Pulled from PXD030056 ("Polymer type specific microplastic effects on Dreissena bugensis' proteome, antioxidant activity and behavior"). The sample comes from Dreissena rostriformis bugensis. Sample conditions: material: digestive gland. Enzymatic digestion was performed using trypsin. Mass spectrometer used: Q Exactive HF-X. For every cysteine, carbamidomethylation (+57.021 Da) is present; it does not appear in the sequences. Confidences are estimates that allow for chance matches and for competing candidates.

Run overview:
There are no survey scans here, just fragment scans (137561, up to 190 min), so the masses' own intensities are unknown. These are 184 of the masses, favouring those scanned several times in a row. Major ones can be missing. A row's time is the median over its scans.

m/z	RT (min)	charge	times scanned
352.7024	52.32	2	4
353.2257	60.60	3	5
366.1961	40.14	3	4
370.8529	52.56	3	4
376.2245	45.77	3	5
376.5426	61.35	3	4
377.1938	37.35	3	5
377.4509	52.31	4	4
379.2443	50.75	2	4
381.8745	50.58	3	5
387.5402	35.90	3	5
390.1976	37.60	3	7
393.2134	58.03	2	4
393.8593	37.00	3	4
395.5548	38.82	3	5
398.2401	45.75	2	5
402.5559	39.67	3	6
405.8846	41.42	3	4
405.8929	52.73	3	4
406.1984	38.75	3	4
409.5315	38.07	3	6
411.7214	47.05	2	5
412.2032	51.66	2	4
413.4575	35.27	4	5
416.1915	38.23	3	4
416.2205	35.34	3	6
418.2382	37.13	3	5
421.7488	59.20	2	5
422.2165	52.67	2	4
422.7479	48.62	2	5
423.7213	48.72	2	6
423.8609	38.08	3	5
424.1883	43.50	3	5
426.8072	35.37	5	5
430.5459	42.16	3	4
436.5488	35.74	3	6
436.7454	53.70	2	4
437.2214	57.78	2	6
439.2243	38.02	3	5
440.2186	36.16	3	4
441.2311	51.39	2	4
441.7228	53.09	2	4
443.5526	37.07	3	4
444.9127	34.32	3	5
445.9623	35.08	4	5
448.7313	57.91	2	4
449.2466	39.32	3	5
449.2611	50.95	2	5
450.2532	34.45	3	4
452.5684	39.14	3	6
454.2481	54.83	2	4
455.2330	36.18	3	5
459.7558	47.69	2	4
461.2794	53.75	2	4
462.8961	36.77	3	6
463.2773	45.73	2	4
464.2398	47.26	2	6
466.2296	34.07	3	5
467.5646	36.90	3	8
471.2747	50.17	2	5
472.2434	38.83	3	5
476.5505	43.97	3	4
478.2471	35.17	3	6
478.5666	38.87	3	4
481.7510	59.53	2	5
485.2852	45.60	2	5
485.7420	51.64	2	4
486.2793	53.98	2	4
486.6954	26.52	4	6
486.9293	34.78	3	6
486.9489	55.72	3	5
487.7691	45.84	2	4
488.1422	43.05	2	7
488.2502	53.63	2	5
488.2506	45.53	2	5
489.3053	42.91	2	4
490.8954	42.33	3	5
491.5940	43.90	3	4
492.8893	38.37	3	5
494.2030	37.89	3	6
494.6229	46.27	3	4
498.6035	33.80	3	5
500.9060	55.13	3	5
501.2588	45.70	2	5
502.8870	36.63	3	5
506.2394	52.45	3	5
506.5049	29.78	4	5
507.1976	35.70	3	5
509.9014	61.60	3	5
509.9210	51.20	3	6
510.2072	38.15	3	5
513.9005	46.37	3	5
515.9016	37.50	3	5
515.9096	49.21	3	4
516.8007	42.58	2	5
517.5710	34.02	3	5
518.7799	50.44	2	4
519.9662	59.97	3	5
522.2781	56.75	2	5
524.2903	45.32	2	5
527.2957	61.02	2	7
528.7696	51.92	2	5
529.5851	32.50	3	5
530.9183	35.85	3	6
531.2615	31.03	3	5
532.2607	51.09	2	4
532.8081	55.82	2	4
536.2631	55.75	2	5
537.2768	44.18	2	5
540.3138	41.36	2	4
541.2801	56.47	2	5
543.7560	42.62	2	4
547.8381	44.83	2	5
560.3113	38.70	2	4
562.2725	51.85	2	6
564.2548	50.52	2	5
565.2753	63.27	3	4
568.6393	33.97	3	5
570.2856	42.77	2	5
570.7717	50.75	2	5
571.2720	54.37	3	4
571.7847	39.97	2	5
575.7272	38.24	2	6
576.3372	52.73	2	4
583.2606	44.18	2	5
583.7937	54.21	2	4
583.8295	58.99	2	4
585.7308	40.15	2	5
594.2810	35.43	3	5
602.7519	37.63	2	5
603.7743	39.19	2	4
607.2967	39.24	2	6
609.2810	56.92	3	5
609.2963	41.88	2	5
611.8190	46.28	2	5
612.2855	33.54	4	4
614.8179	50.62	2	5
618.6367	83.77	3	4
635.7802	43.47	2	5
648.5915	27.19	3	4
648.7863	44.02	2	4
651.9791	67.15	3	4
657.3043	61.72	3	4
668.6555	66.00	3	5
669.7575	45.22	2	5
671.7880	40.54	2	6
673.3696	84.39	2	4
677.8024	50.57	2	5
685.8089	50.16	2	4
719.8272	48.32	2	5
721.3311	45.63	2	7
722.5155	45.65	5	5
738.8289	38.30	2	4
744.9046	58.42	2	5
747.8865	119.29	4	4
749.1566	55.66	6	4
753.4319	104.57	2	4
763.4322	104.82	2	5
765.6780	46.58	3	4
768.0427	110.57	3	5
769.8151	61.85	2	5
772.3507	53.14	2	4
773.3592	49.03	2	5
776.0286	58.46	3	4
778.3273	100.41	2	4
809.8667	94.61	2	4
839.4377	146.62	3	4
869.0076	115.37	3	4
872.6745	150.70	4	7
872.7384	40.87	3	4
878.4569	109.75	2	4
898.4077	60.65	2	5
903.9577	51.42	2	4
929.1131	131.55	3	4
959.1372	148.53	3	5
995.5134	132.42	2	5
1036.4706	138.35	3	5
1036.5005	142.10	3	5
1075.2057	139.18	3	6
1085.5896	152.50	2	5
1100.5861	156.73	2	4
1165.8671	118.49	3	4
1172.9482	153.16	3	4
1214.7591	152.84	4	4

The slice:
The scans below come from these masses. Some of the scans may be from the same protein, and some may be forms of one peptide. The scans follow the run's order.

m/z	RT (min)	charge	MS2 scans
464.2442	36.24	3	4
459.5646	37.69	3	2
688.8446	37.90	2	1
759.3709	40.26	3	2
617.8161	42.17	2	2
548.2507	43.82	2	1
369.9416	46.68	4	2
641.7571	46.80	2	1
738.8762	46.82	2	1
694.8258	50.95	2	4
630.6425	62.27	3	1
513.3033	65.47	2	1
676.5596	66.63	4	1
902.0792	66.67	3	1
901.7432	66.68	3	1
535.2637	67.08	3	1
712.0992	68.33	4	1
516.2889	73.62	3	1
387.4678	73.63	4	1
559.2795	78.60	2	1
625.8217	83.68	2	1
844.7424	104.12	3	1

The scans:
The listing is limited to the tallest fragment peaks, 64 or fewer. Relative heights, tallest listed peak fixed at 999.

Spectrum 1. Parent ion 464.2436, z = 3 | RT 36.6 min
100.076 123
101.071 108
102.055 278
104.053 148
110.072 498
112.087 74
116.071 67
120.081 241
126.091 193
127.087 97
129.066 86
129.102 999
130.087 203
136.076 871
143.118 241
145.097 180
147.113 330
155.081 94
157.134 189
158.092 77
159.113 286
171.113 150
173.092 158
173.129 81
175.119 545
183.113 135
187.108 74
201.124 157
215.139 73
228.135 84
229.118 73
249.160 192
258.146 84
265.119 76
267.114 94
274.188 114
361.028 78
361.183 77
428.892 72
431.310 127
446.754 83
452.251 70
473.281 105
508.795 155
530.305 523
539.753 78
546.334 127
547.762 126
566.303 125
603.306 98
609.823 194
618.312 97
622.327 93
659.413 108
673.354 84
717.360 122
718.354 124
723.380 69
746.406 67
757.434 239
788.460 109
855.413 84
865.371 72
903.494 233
Labelled peaks: 175.119 is y1 +R | 431.310 is y3 +KK | 546.334 is y4 +D | 659.413 is y5 +I | 788.460 is y6 +E | 903.494 is y7 +D | 452.251 is y7^2 | 508.795 is y8^2 +L | 566.303 is y9^2 +D | 609.823 is y10^2 +S | 173.092 is b2 +AT | 158.092 is y1-NH3 | 155.081 is b2-H2O | 145.097 is a2 | 102.055 is Imm-E | 112.087 is Imm-R-NH3
ID: ATSDLDEIDKKR (0.99)

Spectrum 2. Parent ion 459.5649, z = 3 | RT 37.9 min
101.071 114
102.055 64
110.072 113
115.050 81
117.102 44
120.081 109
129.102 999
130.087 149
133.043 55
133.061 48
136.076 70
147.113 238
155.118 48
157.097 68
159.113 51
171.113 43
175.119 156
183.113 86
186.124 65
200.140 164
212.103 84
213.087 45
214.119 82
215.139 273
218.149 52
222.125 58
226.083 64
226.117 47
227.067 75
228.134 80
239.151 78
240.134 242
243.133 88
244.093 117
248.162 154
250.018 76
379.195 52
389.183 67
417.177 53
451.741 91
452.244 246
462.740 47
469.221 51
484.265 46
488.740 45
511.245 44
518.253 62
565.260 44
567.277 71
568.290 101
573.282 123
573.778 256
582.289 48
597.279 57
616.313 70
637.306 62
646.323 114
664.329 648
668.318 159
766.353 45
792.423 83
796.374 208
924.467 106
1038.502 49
Labelled peaks: 147.113 is y1 +K | 248.162 is y2 +T | 452.244 is y4 +GF | 567.277 is y5 +D | 664.329 is y6 +P | 792.423 is y7 +K | 518.253 is y9^2 +DQ | 582.289 is y10^2 +Q | 115.050 is b2 +GG | 214.119 is b3 +V | 565.260 is b11^2 | 129.102 is y1-H2O | 130.087 is y1-NH3 | 646.323 is y6-H2O | 451.741 is y8-H2O^2 | 573.282 is y10-H2O^2 | 573.778 is y10-NH3^2 | 186.124 is a3 | 417.177 is internal PDGF | 101.071 is Imm-Q | 120.081 is Imm-F
ID: GGVQDQKPDGFTK (0.99)
Probable second peptide in the scan: LEPNKQAQMYR [z=3] - 175.119 is y1 | 243.133 is b2 | 469.221 is y3 | 597.279 is y4 | 668.318 is y5 | 796.374 is y6 | 924.467 is y7

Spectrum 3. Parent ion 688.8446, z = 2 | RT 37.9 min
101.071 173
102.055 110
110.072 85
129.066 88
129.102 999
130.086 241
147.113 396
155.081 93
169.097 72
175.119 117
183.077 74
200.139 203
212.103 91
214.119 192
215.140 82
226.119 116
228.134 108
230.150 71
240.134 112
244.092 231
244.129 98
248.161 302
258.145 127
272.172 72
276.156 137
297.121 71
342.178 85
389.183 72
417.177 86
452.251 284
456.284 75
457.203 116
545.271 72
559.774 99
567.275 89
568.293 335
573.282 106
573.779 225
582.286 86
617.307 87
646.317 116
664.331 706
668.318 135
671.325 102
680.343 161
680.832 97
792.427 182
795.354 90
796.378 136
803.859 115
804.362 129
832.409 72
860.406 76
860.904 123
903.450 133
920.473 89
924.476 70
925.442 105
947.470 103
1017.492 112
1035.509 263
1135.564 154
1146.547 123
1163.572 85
The same neutral mass as scan 2, at another charge and at about the same time. Recurring here: that scan's b3, y1, y2, y4, y5, y6, y7 and y10^2.
Labelled peaks: 147.113 is y1 +K | 248.161 is y2 +T | 452.251 is y4 +GF | 567.275 is y5 +D | 664.331 is y6 +P | 792.427 is y7 +K | 1035.509 is y9 +DQ | 1163.572 is y10 +Q | 582.286 is y10^2 | 214.119 is b3 +GGV | 342.178 is b4 +Q | 457.203 is b5 +D | 925.442 is b9 | 129.102 is y1-H2O | 130.086 is y1-NH3 | 230.150 is y2-H2O | 646.317 is y6-H2O | 903.450 is y8-NH3 | 1017.492 is y9-H2O | 1146.547 is y10-NH3 | 573.282 is y10-H2O^2 | 573.779 is y10-NH3^2 | 200.139 is internal VQ-CO | 228.134 is internal VQ | 244.092 is internal QD | 417.177 is internal PDGF | 101.071 is Imm-Q
ID: GGVQDQKPDGFTK (0.99)
Probable second peptide in the scan: LEPNKQAQMYR [z=2] - 175.119 is y1 | 668.318 is y5 | 796.378 is y6 | 924.476 is y7 | 1135.564 is y9

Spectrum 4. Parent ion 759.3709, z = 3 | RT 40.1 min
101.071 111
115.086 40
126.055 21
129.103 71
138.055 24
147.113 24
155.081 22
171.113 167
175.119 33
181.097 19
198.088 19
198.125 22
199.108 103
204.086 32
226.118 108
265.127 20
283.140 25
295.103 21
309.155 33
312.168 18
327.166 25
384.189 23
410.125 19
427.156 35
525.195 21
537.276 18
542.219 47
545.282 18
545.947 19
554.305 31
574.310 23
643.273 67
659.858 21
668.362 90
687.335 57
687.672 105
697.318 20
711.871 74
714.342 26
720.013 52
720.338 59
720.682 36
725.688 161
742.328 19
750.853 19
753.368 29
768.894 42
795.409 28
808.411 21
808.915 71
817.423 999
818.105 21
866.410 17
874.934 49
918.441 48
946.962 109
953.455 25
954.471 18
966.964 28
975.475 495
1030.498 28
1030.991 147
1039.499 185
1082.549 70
Labelled peaks: 175.119 is y1 +R | 554.305 is y5 | 1082.549 is y11 | 668.362 is y13^2 +PR | 711.871 is y14^2 +S | 768.894 is y15^2 +N | 817.423 is y16^2 +P | 874.934 is y17^2 +D | 918.441 is y18^2 +S | 946.962 is y19^2 +G | 975.475 is y20^2 +G | 1039.499 is y21^2 +Q | 725.688 is y22^3 +P | 199.108 is b2 +TP | 327.166 is b3 +Q | 384.189 is b4 +G | 643.273 is b7 +GSD | 312.168 is y3-NH3 | 537.276 is y5-NH3 | 659.858 is y13-NH3^2 | 808.411 is y16-H2O^2 | 808.915 is y16-NH3^2 | 866.410 is y17-NH3^2 | 966.964 is y20-NH3^2 | 1030.498 is y21-H2O^2 | 1030.991 is y21-NH3^2 | 181.097 is b2-H2O | 309.155 is b3-H2O | 171.113 is a2 | 753.368 is precursor-H2O^3 | 155.081 is internal PG | 198.125 is internal PQ-CO | 226.118 is internal PQ | 283.140 is internal PQG | 542.219 is internal PQGGSD | 101.071 is Imm-Q
ID: TPQGGSDPNSPRPGTATTPQGPR (0.99)

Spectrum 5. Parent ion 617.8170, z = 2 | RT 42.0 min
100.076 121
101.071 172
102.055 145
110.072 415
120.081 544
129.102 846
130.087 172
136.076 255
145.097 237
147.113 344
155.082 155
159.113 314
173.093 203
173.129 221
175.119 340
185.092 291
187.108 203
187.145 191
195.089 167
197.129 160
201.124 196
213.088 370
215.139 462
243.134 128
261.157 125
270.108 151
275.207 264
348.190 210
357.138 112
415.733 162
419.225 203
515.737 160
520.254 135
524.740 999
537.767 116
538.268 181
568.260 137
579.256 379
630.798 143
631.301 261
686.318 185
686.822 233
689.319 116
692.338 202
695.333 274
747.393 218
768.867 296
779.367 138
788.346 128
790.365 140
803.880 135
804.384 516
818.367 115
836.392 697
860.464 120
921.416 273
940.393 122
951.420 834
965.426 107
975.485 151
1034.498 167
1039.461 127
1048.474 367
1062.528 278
Labelled peaks: 147.113 is y1 +K | 275.207 is y2 +K | 747.393 is y6 | 860.464 is y7 +L | 975.485 is y8 +D | 1062.528 is y9 +S | 173.093 is b2 +AT | 129.102 is y1-H2O | 130.087 is y1-NH3 | 155.082 is b2-H2O | 357.138 is b4-H2O | 145.097 is a2 | 102.055 is Imm-E
ID: ATSDLDEIDKK (0.90)

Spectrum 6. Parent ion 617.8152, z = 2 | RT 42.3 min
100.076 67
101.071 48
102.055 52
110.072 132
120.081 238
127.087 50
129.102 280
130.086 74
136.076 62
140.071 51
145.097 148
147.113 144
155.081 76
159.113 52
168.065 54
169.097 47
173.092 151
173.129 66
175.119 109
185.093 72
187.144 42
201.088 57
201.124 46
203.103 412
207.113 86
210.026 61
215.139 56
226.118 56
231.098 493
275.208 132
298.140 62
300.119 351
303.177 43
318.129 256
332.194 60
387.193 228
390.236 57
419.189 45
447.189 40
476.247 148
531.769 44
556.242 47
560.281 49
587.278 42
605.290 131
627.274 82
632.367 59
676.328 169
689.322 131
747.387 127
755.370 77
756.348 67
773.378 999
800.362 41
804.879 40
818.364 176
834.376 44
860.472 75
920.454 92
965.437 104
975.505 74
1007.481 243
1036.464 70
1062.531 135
The same precursor as scan 5 and at about the same time. Recurring here: that scan's b2, y1, y2, y6, y7, y8 and y9.
Labelled peaks: 147.113 is y1 +K | 275.208 is y2 +K | 390.236 is y3 +D | 632.367 is y5 +EI | 747.387 is y6 +D | 860.472 is y7 +L | 975.505 is y8 +D | 1062.531 is y9 +S | 531.769 is y9^2 | 173.092 is b2 +AT | 129.102 is y1-H2O | 130.086 is y1-NH3 | 155.081 is b2-H2O | 145.097 is a2 | 102.055 is Imm-E
ID: ATSDLDEIDKK (0.90)
Probable second peptide in the scan: EAAFEEEQQR [z=2] - 175.119 is y1 | 201.088 is b2 | 303.177 is y2 | 419.189 is b4 | 560.281 is y4 | 689.322 is y5 | 818.364 is y6 | 965.437 is y7 | 1036.464 is y8

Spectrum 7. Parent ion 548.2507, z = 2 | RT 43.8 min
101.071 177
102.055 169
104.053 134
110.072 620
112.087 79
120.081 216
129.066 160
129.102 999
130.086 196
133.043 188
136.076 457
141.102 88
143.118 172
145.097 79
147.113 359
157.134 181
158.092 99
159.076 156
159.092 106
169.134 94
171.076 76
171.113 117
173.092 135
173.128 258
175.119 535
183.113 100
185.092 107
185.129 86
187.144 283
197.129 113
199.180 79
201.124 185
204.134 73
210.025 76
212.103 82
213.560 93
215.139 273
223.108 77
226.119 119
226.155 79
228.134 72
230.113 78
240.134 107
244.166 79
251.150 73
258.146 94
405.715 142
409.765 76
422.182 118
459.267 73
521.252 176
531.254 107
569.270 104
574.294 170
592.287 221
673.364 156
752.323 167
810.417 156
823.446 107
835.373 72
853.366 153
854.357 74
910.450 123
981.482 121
Labelled peaks: 175.119 is y1 +R | 422.182 is y3 +CS | 521.252 is y4 +V | 592.287 is y5 +A | 752.323 is y6 +C | 853.366 is y7 +T | 158.092 is y1-NH3 | 102.055 is a1 | 215.139 is a2 | 112.087 is Imm-R-NH3 | 133.043 is Imm-C(cam)
ID: ELTCAVCSR (0.95)

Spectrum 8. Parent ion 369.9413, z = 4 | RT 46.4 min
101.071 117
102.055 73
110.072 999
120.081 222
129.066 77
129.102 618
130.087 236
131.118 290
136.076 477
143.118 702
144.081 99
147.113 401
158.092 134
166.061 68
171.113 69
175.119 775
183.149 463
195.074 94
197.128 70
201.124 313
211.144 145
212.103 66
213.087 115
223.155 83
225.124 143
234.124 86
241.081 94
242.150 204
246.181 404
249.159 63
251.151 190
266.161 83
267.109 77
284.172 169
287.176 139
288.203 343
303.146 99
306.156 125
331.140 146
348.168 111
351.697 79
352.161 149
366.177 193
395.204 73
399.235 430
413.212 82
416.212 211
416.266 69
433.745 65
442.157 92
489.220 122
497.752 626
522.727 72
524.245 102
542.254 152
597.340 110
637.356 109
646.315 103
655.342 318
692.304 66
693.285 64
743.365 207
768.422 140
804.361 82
Labelled peaks: 147.113 is y1 +K | 246.181 is y2 +V | 597.340 is y5 +HVD | 171.113 is b2 +GL | 129.102 is y1-H2O | 130.087 is y1-NH3 | 143.118 is a2 | 352.161 is internal HVD | 366.177 is internal DLH | 489.220 is internal HHVD | 101.071 is Imm-Q | 102.055 is Imm-E | 110.072 is Imm-H
ID: GLQESDLHHVDVK (0.90)

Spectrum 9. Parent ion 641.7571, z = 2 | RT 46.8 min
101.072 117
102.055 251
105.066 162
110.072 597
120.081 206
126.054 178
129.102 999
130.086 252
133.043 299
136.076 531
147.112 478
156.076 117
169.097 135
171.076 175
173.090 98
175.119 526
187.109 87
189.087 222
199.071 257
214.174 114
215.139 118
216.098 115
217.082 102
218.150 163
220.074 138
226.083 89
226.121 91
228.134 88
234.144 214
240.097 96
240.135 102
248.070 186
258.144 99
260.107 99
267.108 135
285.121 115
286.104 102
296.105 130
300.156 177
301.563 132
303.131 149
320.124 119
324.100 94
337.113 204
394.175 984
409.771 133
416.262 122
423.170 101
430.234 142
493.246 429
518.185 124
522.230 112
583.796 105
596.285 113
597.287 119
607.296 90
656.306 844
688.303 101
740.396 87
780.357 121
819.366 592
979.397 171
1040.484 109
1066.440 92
Labelled peaks: 147.112 is y1 +K | 234.144 is y2 +S | 394.175 is y3 +C | 493.246 is y4 +V | 656.306 is y5 +Y | 819.366 is y6 +Y | 979.397 is y7 +C | 1066.440 is y8 +S | 217.082 is b2 +ES | 129.102 is y1-H2O | 130.086 is y1-NH3 | 199.071 is b2-H2O | 286.104 is b3-H2O | 102.055 is a1 | 189.087 is a2 | 220.074 is internal SC-CO | 248.070 is internal SC | 260.107 is internal VC | 296.105 is internal CY-CO | 324.100 is internal CY | 423.170 is internal YVC | 133.043 is Imm-C(cam) | 136.076 is Imm-Y
ID: ESSCYYVCSK (0.99)

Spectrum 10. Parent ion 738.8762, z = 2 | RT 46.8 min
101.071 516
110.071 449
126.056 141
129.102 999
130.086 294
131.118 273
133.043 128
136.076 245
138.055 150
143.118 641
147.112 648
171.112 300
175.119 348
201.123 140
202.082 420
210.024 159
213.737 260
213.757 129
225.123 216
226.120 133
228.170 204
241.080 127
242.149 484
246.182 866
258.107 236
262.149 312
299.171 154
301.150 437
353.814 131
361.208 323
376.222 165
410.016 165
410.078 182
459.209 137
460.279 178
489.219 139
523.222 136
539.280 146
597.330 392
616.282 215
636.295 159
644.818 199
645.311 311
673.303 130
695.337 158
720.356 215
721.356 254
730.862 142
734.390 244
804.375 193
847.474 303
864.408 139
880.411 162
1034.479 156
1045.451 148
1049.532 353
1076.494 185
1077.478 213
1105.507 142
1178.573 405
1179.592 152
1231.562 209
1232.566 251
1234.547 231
The same neutral mass as scan 8, at another charge and at about the same time. Shared peaks include that scan's b2, y1, y2 and y5.
Labelled peaks: 147.112 is y1 +K | 246.182 is y2 +V | 361.208 is y3 +D | 460.279 is y4 +V | 597.330 is y5 +H | 734.390 is y6 +H | 847.474 is y7 +L | 1049.532 is y9 +SD | 1178.573 is y10 +E | 171.112 is b2 +GL | 299.171 is b3 +Q | 880.411 is b8 | 1231.562 is b11 +HVD | 616.282 is b11^2 | 129.102 is y1-H2O | 130.086 is y1-NH3 | 228.170 is y2-H2O | 644.818 is y11-H2O^2 | 645.311 is y11-NH3^2 | 143.118 is a2 | 489.219 is internal HHVD | 101.071 is Imm-Q | 110.071 is Imm-H | 1232.566 is b11 M+1
ID: GLQESDLHHVDVK (0.99)

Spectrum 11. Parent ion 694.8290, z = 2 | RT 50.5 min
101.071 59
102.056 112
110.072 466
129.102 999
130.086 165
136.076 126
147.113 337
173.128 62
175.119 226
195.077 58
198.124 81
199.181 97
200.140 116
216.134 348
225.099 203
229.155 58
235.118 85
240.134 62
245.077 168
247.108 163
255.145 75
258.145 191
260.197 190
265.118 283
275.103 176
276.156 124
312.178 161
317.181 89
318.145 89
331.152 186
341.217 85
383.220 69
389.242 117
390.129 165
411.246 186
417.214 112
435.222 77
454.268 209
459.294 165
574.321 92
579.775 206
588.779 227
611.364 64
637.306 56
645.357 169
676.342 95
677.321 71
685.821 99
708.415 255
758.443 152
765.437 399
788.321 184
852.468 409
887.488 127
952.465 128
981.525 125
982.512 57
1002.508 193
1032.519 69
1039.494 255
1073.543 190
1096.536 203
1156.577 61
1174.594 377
Labelled peaks: 147.113 is y1 +K | 276.156 is y2 +E | 389.242 is y3 +L | 676.342 is y6 +TAD | 952.465 is y8 +FE | 1039.494 is y9 +S | 588.779 is y10^2 +H | 637.306 is y11^2 +P | 129.102 is y1-H2O | 130.086 is y1-NH3 | 258.145 is y2-H2O | 579.775 is y10-H2O^2 | 195.077 is b2-NH3 | 331.152 is b3-H2O | 685.821 is precursor-NH3^2 | 102.056 is Imm-E | 110.072 is Imm-H
ID: NPHSFETADLEK at M+1 (0.99)

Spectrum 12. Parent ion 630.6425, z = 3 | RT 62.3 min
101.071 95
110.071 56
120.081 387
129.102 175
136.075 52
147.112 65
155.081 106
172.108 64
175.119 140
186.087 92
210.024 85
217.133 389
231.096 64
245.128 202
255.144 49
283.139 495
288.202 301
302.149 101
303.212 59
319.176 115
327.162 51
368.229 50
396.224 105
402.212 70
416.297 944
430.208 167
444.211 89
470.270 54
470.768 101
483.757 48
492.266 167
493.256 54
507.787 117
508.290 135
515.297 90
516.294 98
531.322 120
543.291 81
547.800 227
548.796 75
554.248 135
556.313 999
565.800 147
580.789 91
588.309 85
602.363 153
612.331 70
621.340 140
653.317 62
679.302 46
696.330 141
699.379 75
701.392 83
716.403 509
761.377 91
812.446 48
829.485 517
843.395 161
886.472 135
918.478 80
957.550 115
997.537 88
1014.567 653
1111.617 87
Labelled peaks: 175.119 is y1 +R | 761.377 is y6 | 554.248 is b4 | 653.317 is b5 +V | 327.162 is b5^2 | 444.211 is b7^2 +FS | 110.071 is Imm-H | 120.081 is Imm-F
ID: MREHVFSEIDLDKDR (0.90)
Probable second peptide in the scan: FPGQLNADLRK [z=2] - 147.112 is y1 | 245.128 is b2 | 302.149 is b3 | 303.212 is y2 | 416.297 is y3 | 430.208 is b4 | 531.322 is y4 | 543.291 is b5 | 602.363 is y5 | 716.403 is y6 | 829.485 is y7 | 843.395 is b8 | 957.550 is y8 | 1014.567 is y9 | 1111.617 is y10

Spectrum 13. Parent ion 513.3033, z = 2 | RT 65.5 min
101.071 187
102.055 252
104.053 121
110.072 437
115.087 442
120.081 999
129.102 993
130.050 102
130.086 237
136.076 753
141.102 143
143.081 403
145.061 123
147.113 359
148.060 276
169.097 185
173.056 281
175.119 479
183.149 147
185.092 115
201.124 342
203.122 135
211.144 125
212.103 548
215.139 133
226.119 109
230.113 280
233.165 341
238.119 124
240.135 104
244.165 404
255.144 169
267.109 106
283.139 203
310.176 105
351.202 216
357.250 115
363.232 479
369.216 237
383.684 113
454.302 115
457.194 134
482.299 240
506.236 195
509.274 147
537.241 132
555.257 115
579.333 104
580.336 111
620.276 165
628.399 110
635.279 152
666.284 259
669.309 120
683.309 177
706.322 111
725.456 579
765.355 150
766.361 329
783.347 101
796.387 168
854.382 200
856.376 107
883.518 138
Labelled peaks: 147.113 is y1 +K | 244.165 is y2 +P | 357.250 is y3 +L | 628.399 is y6 +ASI | 725.456 is y7 +P | 363.232 is y7^2 | 883.518 is y9 +SA | 143.081 is b2 +AA | 230.113 is b3 +S | 129.102 is y1-H2O | 130.086 is y1-NH3 | 212.103 is b3-H2O | 283.139 is b4-H2O | 115.087 is a2 | 240.135 is internal APA | 369.216 is internal PASI | 482.299 is internal PASIL
ID: AASAPASILPK (0.99)

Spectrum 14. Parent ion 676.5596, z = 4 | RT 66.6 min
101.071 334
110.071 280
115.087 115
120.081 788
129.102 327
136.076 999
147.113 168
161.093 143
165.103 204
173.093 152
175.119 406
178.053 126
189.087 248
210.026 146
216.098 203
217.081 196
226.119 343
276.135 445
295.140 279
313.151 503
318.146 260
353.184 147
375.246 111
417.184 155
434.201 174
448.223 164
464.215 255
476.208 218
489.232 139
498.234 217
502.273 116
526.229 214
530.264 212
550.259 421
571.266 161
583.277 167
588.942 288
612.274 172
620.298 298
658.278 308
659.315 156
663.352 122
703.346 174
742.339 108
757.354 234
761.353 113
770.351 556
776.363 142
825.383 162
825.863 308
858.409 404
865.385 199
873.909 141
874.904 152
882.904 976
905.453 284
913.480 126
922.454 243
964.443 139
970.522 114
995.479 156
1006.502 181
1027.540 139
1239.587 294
Labelled peaks: 175.119 is y1 +R | 434.201 is y4 +GSD | 571.266 is y5 +H | 757.354 is y7 +VS | 858.409 is y8 +T | 995.479 is y9 +H | 498.234 is y9^2 | 1239.587 is y11 +PF | 620.298 is y11^2 | 770.351 is y14^2 +GNE | 882.904 is y16^2 +PQ | 588.942 is y16^3 | 964.443 is y17^2 +Y | 189.087 is b2 +TS | 464.215 is b4 +FQ | 776.363 is b7 +PSQ | 489.232 is y9-H2O^2 | 761.353 is y14-H2O^2 | 825.383 is y15-H2O^2 | 825.863 is y15-NH3^2 | 873.909 is y16-H2O^2 | 318.146 is b3-H2O | 161.093 is a2 | 216.098 is internal SQ | 226.119 is internal QP | 276.135 is internal FQ | 295.140 is internal QPS-H2O | 313.151 is internal QPS | 526.229 is internal PQGNE | 101.071 is Imm-Q | 110.071 is Imm-H | 120.081 is Imm-F | 136.076 is Imm-Y
ID: TSFQPSQYPQGNEPFHTVSHGSDR (0.99)

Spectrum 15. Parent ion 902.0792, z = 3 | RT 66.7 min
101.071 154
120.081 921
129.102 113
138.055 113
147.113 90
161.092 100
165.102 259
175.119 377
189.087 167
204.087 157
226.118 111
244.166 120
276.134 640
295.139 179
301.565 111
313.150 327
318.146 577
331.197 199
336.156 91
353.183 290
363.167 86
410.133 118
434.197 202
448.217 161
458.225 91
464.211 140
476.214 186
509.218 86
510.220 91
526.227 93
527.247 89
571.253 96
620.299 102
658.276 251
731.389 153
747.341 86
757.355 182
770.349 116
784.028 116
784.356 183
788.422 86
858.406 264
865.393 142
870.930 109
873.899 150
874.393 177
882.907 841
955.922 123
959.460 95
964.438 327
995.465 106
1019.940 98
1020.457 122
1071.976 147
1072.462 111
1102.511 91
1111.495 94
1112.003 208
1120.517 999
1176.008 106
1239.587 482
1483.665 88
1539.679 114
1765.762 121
Labelled peaks: 175.119 is y1 +R | 434.197 is y4 +GSD | 571.253 is y5 +H | 757.355 is y7 +VS | 858.406 is y8 +T | 995.465 is y9 +H | 1239.587 is y11 +PF | 620.299 is y11^2 | 1539.679 is y14 +GNE | 770.349 is y14^2 | 882.907 is y16^2 +PQ | 964.438 is y17^2 +Y | 1071.976 is y19^2 +SQ | 1120.517 is y20^2 +P | 189.087 is b2 +TS | 336.156 is b3 +F | 464.211 is b4 +Q | 873.899 is y16-H2O^2 | 874.393 is y16-NH3^2 | 955.922 is y17-NH3^2 | 1019.940 is y18-NH3^2 | 1111.495 is y20-H2O^2 | 1112.003 is y20-NH3^2 | 1176.008 is y21-NH3^2 | 318.146 is b3-H2O | 161.092 is a2 | 226.118 is internal QP | 276.134 is internal FQ | 295.139 is internal QPS-H2O | 313.150 is internal QPS | 363.167 is internal SFQ | 476.214 is internal PSQY | 526.227 is internal PQGNE | 101.071 is Imm-Q | 120.081 is Imm-F
ID: TSFQPSQYPQGNEPFHTVSHGSDR at M+1 (0.99)

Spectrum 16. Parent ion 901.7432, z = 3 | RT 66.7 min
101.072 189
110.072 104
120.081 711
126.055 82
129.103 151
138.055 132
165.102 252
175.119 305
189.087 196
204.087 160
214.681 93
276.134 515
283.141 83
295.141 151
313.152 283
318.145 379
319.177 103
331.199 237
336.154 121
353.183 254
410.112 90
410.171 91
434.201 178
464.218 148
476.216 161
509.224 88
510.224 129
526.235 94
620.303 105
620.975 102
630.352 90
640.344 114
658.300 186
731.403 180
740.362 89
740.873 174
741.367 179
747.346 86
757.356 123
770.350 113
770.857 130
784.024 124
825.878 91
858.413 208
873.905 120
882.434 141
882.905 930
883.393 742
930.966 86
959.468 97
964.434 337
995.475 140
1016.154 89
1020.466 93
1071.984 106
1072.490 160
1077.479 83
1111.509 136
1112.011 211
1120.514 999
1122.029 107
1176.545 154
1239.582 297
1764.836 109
Same neutral mass as scan 14, in a different charge state and at about the same time. Shared peaks include that scan's y7, y8, y9, y11, y11^2, y14^2, y16^2 and y17^2.
Labelled peaks: 175.119 is y1 +R | 434.201 is y4 +GSD | 658.300 is y6 +SH | 757.356 is y7 +V | 858.413 is y8 +T | 995.475 is y9 +H | 1239.582 is y11 +PF | 620.303 is y11^2 | 770.350 is y14^2 +GNE | 1764.836 is y16 +PQ | 882.905 is y16^2 | 964.434 is y17^2 +Y | 1071.984 is y19^2 +SQ | 1120.514 is y20^2 +P | 189.087 is b2 +TS | 336.154 is b3 +F | 464.218 is b4 +Q | 825.878 is y15-NH3^2 | 873.905 is y16-H2O^2 | 1111.509 is y20-H2O^2 | 1112.011 is y20-NH3^2 | 318.145 is b3-H2O | 276.134 is internal FQ | 283.141 is internal PQG | 295.141 is internal QPS-H2O | 313.152 is internal QPS | 476.216 is internal PSQY | 101.072 is Imm-Q | 110.072 is Imm-H | 120.081 is Imm-F | 770.857 is y14^2 M+1 | 1072.490 is y19^2 M+1
ID: TSFQPSQYPQGNEPFHTVSHGSDR (0.99)

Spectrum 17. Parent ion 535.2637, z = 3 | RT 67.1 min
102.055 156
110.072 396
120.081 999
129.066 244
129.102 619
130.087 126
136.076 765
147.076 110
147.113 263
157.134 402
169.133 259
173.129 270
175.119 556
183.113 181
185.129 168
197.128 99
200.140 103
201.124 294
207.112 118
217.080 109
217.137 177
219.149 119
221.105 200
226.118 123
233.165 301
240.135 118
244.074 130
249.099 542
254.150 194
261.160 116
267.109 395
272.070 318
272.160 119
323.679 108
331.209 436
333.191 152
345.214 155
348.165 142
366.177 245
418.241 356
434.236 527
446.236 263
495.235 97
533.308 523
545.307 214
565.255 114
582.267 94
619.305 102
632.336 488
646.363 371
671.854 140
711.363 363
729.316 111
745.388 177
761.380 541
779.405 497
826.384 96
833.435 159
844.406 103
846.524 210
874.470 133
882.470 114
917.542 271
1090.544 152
Labelled peaks: 175.119 is y1 +R | 418.241 is y3 +KD | 646.363 is y5 +LD | 323.679 is y5^2 | 761.380 is y6 +D | 874.470 is y7 +I | 1090.544 is y9 +SE | 619.305 is y10^2 +F | 267.109 is b2 +EH | 366.177 is b3 +V | 729.316 is b6 +FSE | 249.099 is b2-H2O | 348.165 is b3-H2O | 495.235 is b4-H2O | 582.267 is b5-H2O | 102.055 is a1 | 110.072 is Imm-H | 120.081 is Imm-F
ID: EHVFSEIDLDKDR at M+1 (0.99)

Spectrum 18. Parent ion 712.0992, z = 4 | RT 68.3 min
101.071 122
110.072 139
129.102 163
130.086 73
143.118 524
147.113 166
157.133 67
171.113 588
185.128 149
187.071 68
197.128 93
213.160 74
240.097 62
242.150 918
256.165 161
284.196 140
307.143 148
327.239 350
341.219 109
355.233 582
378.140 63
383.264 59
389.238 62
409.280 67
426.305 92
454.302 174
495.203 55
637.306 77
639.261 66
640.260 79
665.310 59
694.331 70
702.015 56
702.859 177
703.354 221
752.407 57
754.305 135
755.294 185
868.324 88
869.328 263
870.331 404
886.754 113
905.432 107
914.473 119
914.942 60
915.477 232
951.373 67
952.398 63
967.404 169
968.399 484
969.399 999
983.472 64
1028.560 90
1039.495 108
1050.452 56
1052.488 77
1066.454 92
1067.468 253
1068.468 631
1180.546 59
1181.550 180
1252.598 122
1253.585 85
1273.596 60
Labelled peaks: 147.113 is y1 +K | 389.238 is y3 +LE | 1039.495 is y9 | 1273.596 is y11 +PH | 637.306 is y11^2 | 694.331 is y12^2 +N | 914.942 is y16^2 | 983.472 is y17^2 +H | 171.113 is b2 +GL | 129.102 is y1-H2O | 130.086 is y1-NH3 | 143.118 is a2 | 101.071 is Imm-Q | 110.072 is Imm-H
ID: GLQESDLHHVDVKNPHSFETADLEK (0.90)

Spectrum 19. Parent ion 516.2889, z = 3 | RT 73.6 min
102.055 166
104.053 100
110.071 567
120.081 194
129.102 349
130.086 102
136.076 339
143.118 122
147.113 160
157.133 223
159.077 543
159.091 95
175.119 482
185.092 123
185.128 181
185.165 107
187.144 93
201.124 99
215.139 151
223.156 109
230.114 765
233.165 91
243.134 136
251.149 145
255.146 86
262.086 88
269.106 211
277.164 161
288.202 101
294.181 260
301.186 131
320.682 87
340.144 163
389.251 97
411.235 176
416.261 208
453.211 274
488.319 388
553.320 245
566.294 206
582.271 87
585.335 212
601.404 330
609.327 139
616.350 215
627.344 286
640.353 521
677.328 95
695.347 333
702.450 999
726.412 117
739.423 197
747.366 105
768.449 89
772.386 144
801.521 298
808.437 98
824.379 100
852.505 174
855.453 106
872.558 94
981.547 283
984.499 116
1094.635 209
Labelled peaks: 175.119 is y1 +R | 288.202 is y2 +I | 416.261 is y3 +Q | 553.320 is y4 +H | 277.164 is y4^2 | 640.353 is y5 +S | 320.682 is y5^2 | 739.423 is y6 +V | 852.505 is y7 +L | 981.547 is y8 +E | 1094.635 is y9 +L | 616.350 is y10^2 +H | 411.235 is y10^3 | 185.128 is b2 +IA | 695.347 is b6 | 808.437 is b7 +L | 157.133 is a2 | 340.144 is internal AMH | 102.055 is Imm-E | 104.053 is Imm-M | 110.071 is Imm-H
ID: IAMHLELVSHQIR (0.99)
Probable second peptide in the scan: IVREEVEELYDR [z=3] - 453.211 is y3 | 566.294 is y4 | 627.344 is b5 | 726.412 is b6 | 824.379 is y6 | 855.453 is b7 | 984.499 is b8

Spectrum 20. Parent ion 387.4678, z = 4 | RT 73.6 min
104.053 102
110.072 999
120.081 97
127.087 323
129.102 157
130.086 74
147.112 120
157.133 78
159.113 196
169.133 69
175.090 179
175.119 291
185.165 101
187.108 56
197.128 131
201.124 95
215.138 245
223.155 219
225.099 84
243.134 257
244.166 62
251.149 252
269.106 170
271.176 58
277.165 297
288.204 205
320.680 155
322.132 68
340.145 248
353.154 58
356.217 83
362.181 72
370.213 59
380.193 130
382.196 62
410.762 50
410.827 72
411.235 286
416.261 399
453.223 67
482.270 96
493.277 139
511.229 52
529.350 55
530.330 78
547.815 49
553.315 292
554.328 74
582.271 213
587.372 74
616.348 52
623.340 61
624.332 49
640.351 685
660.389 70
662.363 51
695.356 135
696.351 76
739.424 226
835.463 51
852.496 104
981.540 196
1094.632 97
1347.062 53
The same neutral mass as scan 19, in a different charge state and at about the same time. The peaks in common include scan 19's y5, y5^2, y6, y7, y8, y9, y10^2 and y10^3.
Labelled peaks: 175.119 is y1 +R | 288.204 is y2 +I | 416.261 is y3 +Q | 553.315 is y4 +H | 277.165 is y4^2 | 640.351 is y5 +S | 320.680 is y5^2 | 739.424 is y6 +V | 370.213 is y6^2 | 852.496 is y7 +L | 981.540 is y8 +E | 1094.632 is y9 +L | 547.815 is y9^2 | 616.348 is y10^2 +H | 411.235 is y10^3 | 453.223 is b4 | 695.356 is b6 +LE | 271.176 is y2-NH3 | 835.463 is y7-NH3 | 482.270 is y8-H2O^2 | 157.133 is a2 | 159.113 is internal VS-CO | 187.108 is internal VS | 215.138 is internal LE-CO | 223.155 is internal HL-CO | 225.099 is internal SH | 243.134 is internal LE | 251.149 is internal HL | 269.106 is internal MH | 340.145 is internal AMH | 353.154 is internal SHQ | 356.217 is internal LEL | 362.181 is internal HLE-H2O | 380.193 is internal HLE | 493.277 is internal HLEL | 511.229 is internal MHLE | 104.053 is Imm-M | 110.072 is Imm-H
ID: IAMHLELVSHQIR (0.99)

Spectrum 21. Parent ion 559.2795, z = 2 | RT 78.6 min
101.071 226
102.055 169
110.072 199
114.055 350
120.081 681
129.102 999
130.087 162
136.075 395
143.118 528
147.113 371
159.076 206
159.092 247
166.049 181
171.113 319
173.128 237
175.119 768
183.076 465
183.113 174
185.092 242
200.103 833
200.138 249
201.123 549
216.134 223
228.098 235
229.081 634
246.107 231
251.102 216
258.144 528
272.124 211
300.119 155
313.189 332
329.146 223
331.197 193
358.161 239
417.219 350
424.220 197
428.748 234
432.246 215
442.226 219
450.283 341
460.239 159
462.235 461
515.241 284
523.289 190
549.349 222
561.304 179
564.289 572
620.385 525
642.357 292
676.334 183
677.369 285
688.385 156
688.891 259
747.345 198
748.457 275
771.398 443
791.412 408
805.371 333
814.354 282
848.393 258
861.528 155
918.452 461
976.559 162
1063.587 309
Labelled peaks: 147.113 is y1 +K | 462.235 is y3 +WE | 561.304 is y4 +V | 676.334 is y5 +D | 805.371 is y6 +E | 918.452 is y7 +L | 200.103 is b2 +AQ | 313.189 is b3 +L | 442.226 is b4 +E | 129.102 is y1-H2O | 130.087 is y1-NH3 | 258.144 is y2-H2O | 515.241 is y8-NH3^2 | 183.076 is b2-NH3 | 424.220 is b4-H2O | 358.161 is internal LED | 101.071 is Imm-Q | 102.055 is Imm-E | 159.092 is Imm-W
ID: AQLEDVWEK (0.99)

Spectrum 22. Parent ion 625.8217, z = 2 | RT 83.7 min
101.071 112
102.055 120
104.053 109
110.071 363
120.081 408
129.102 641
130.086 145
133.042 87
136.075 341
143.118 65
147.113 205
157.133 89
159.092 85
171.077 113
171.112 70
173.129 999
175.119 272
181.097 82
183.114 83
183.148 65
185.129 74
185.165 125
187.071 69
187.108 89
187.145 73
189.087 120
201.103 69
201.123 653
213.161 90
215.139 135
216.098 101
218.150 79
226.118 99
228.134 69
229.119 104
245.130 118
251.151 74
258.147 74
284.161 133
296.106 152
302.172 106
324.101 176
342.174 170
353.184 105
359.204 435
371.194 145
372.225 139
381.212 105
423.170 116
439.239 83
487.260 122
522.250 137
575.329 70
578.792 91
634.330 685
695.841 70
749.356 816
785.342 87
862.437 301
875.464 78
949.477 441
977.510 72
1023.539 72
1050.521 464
Labelled peaks: 175.119 is y1 +R | 359.204 is y3 +PS | 487.260 is y4 +Q | 634.330 is y5 +F | 749.356 is y6 +D | 862.437 is y7 +I | 949.477 is y8 +S | 1050.521 is y9 +T | 201.123 is b2 +SL | 302.172 is b3 +T | 342.174 is y3-NH3 | 183.114 is b2-H2O | 284.161 is b3-H2O | 371.194 is b4-H2O | 173.129 is a2 | 171.077 is internal TS-H2O | 187.145 is internal LT-CO | 189.087 is internal TS | 215.139 is internal LT | 226.118 is internal QP | 229.119 is internal ID | 101.071 is Imm-Q | 120.081 is Imm-F
ID: SLTSIDFQPSR (0.99)

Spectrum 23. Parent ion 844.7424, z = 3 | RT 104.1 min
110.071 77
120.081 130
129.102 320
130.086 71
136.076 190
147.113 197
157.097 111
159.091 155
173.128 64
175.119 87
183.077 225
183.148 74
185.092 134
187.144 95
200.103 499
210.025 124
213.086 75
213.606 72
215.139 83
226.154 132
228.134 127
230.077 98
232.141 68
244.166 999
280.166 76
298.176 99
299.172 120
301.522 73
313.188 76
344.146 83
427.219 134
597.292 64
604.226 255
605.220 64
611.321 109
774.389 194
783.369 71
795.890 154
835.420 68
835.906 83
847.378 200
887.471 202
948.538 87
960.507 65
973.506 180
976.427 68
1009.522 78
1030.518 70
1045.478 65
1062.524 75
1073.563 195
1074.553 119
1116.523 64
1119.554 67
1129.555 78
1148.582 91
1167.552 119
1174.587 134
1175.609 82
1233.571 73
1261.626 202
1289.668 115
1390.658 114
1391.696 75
Relative to scan 21, this peptide measures about 1414.66 Da heavier. Shared peaks include scan 21's b2, b3 and y1.
Labelled peaks: 147.113 is y1 +K | 244.166 is y2 +P | 847.378 is y7 | 976.427 is y8 +E | 200.103 is b2 +AQ | 313.188 is b3 +L | 129.102 is y1-H2O | 130.086 is y1-NH3 | 226.154 is y2-H2O | 183.077 is b2-NH3 | 344.146 is internal EDV | 604.226 is internal PEDFN(deam) | 120.081 is Imm-F | 159.091 is Imm-W
ID: AQLEDVWEKTDKLEPEDFN(deam)PK (0.85)

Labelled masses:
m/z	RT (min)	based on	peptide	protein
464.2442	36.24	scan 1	ATSDLDEIDKKR	EF-hand domain-containing protein (A0A9D4N384)
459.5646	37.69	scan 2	GGVQDQKPDGFTK	Protein phosphatase 1 regulatory subunit 32 (A0A9D4HNU2)
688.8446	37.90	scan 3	GGVQDQKPDGFTK	Protein phosphatase 1 regulatory subunit 32 (A0A9D4HNU2)
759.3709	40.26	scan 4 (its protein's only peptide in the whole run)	TPQGGSDPNSPRPGTATTPQGPR	Uncharacterized protein (A0A9D4IR36) (rests on one peptide)
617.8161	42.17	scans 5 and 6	ATSDLDEIDKK	EF-hand domain-containing protein (A0A9D4N384)
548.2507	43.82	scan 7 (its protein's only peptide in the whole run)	ELTCAVCSR	Short-chain collagen C4-like (A0A9D4GIA4) (rests on one peptide)
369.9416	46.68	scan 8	GLQESDLHHVDVK	EF-hand domain-containing protein (A0A9D4N384)
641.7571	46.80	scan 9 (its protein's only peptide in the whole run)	ESSCYYVCSK	Potassium channel tetramerisation-type BTB domain-containing protein (A0A9D4G114) (rests on one peptide)
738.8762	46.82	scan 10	GLQESDLHHVDVK	EF-hand domain-containing protein (A0A9D4N384)
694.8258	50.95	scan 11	NPHSFETADLEK at M+1	EF-hand domain-containing protein (A0A9D4N384)
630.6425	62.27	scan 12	MREHVFSEIDLDKDR	EF-hand domain-containing protein (A0A9D4N384)
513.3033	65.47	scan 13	AASAPASILPK	Protein phosphatase 1 regulatory subunit 32 (A0A9D4HNU2)
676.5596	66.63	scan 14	TSFQPSQYPQGNEPFHTVSHGSDR	Protein phosphatase 1 regulatory subunit 32 (A0A9D4HNU2)
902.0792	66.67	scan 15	TSFQPSQYPQGNEPFHTVSHGSDR at M+1	Protein phosphatase 1 regulatory subunit 32 (A0A9D4HNU2)
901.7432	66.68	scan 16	TSFQPSQYPQGNEPFHTVSHGSDR	Protein phosphatase 1 regulatory subunit 32 (A0A9D4HNU2)
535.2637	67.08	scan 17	EHVFSEIDLDKDR at M+1	EF-hand domain-containing protein (A0A9D4N384)
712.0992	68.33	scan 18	GLQESDLHHVDVKNPHSFETADLEK	EF-hand domain-containing protein (A0A9D4N384)
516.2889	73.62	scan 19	IAMHLELVSHQIR	EF-hand domain-containing protein (A0A9D4N384)
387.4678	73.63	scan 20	IAMHLELVSHQIR	EF-hand domain-containing protein (A0A9D4N384)
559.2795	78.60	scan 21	AQLEDVWEK	EF-hand domain-containing protein (A0A9D4N384)
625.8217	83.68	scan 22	SLTSIDFQPSR	Protein phosphatase 1 regulatory subunit 32 (A0A9D4HNU2)
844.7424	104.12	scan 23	AQLEDVWEKTDKLEPEDFN(deam)PK	EF-hand domain-containing protein (A0A9D4N384)

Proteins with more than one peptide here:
- Scans 1, 5, 6, 8, 10, 11, 12, 17, 18, 19, 20, 21 and 23: 10 peptides of EF-hand domain-containing protein (DPMN_012851, A0A9D4N384, Dreissena polymorpha). These scans cover residues 82-94, 125-149, 154-165, 219-239 and 289-303 of its 326 residues.
- Scans 2, 3, 13, 14, 15, 16 and 22: 4 peptides of Protein phosphatase 1 regulatory subunit 32 (DPMN_051940, A0A9D4HNU2, Dreissena polymorpha). These scans cover residues 86-96, 138-148, 249-272 and 401-413 of its 468 residues.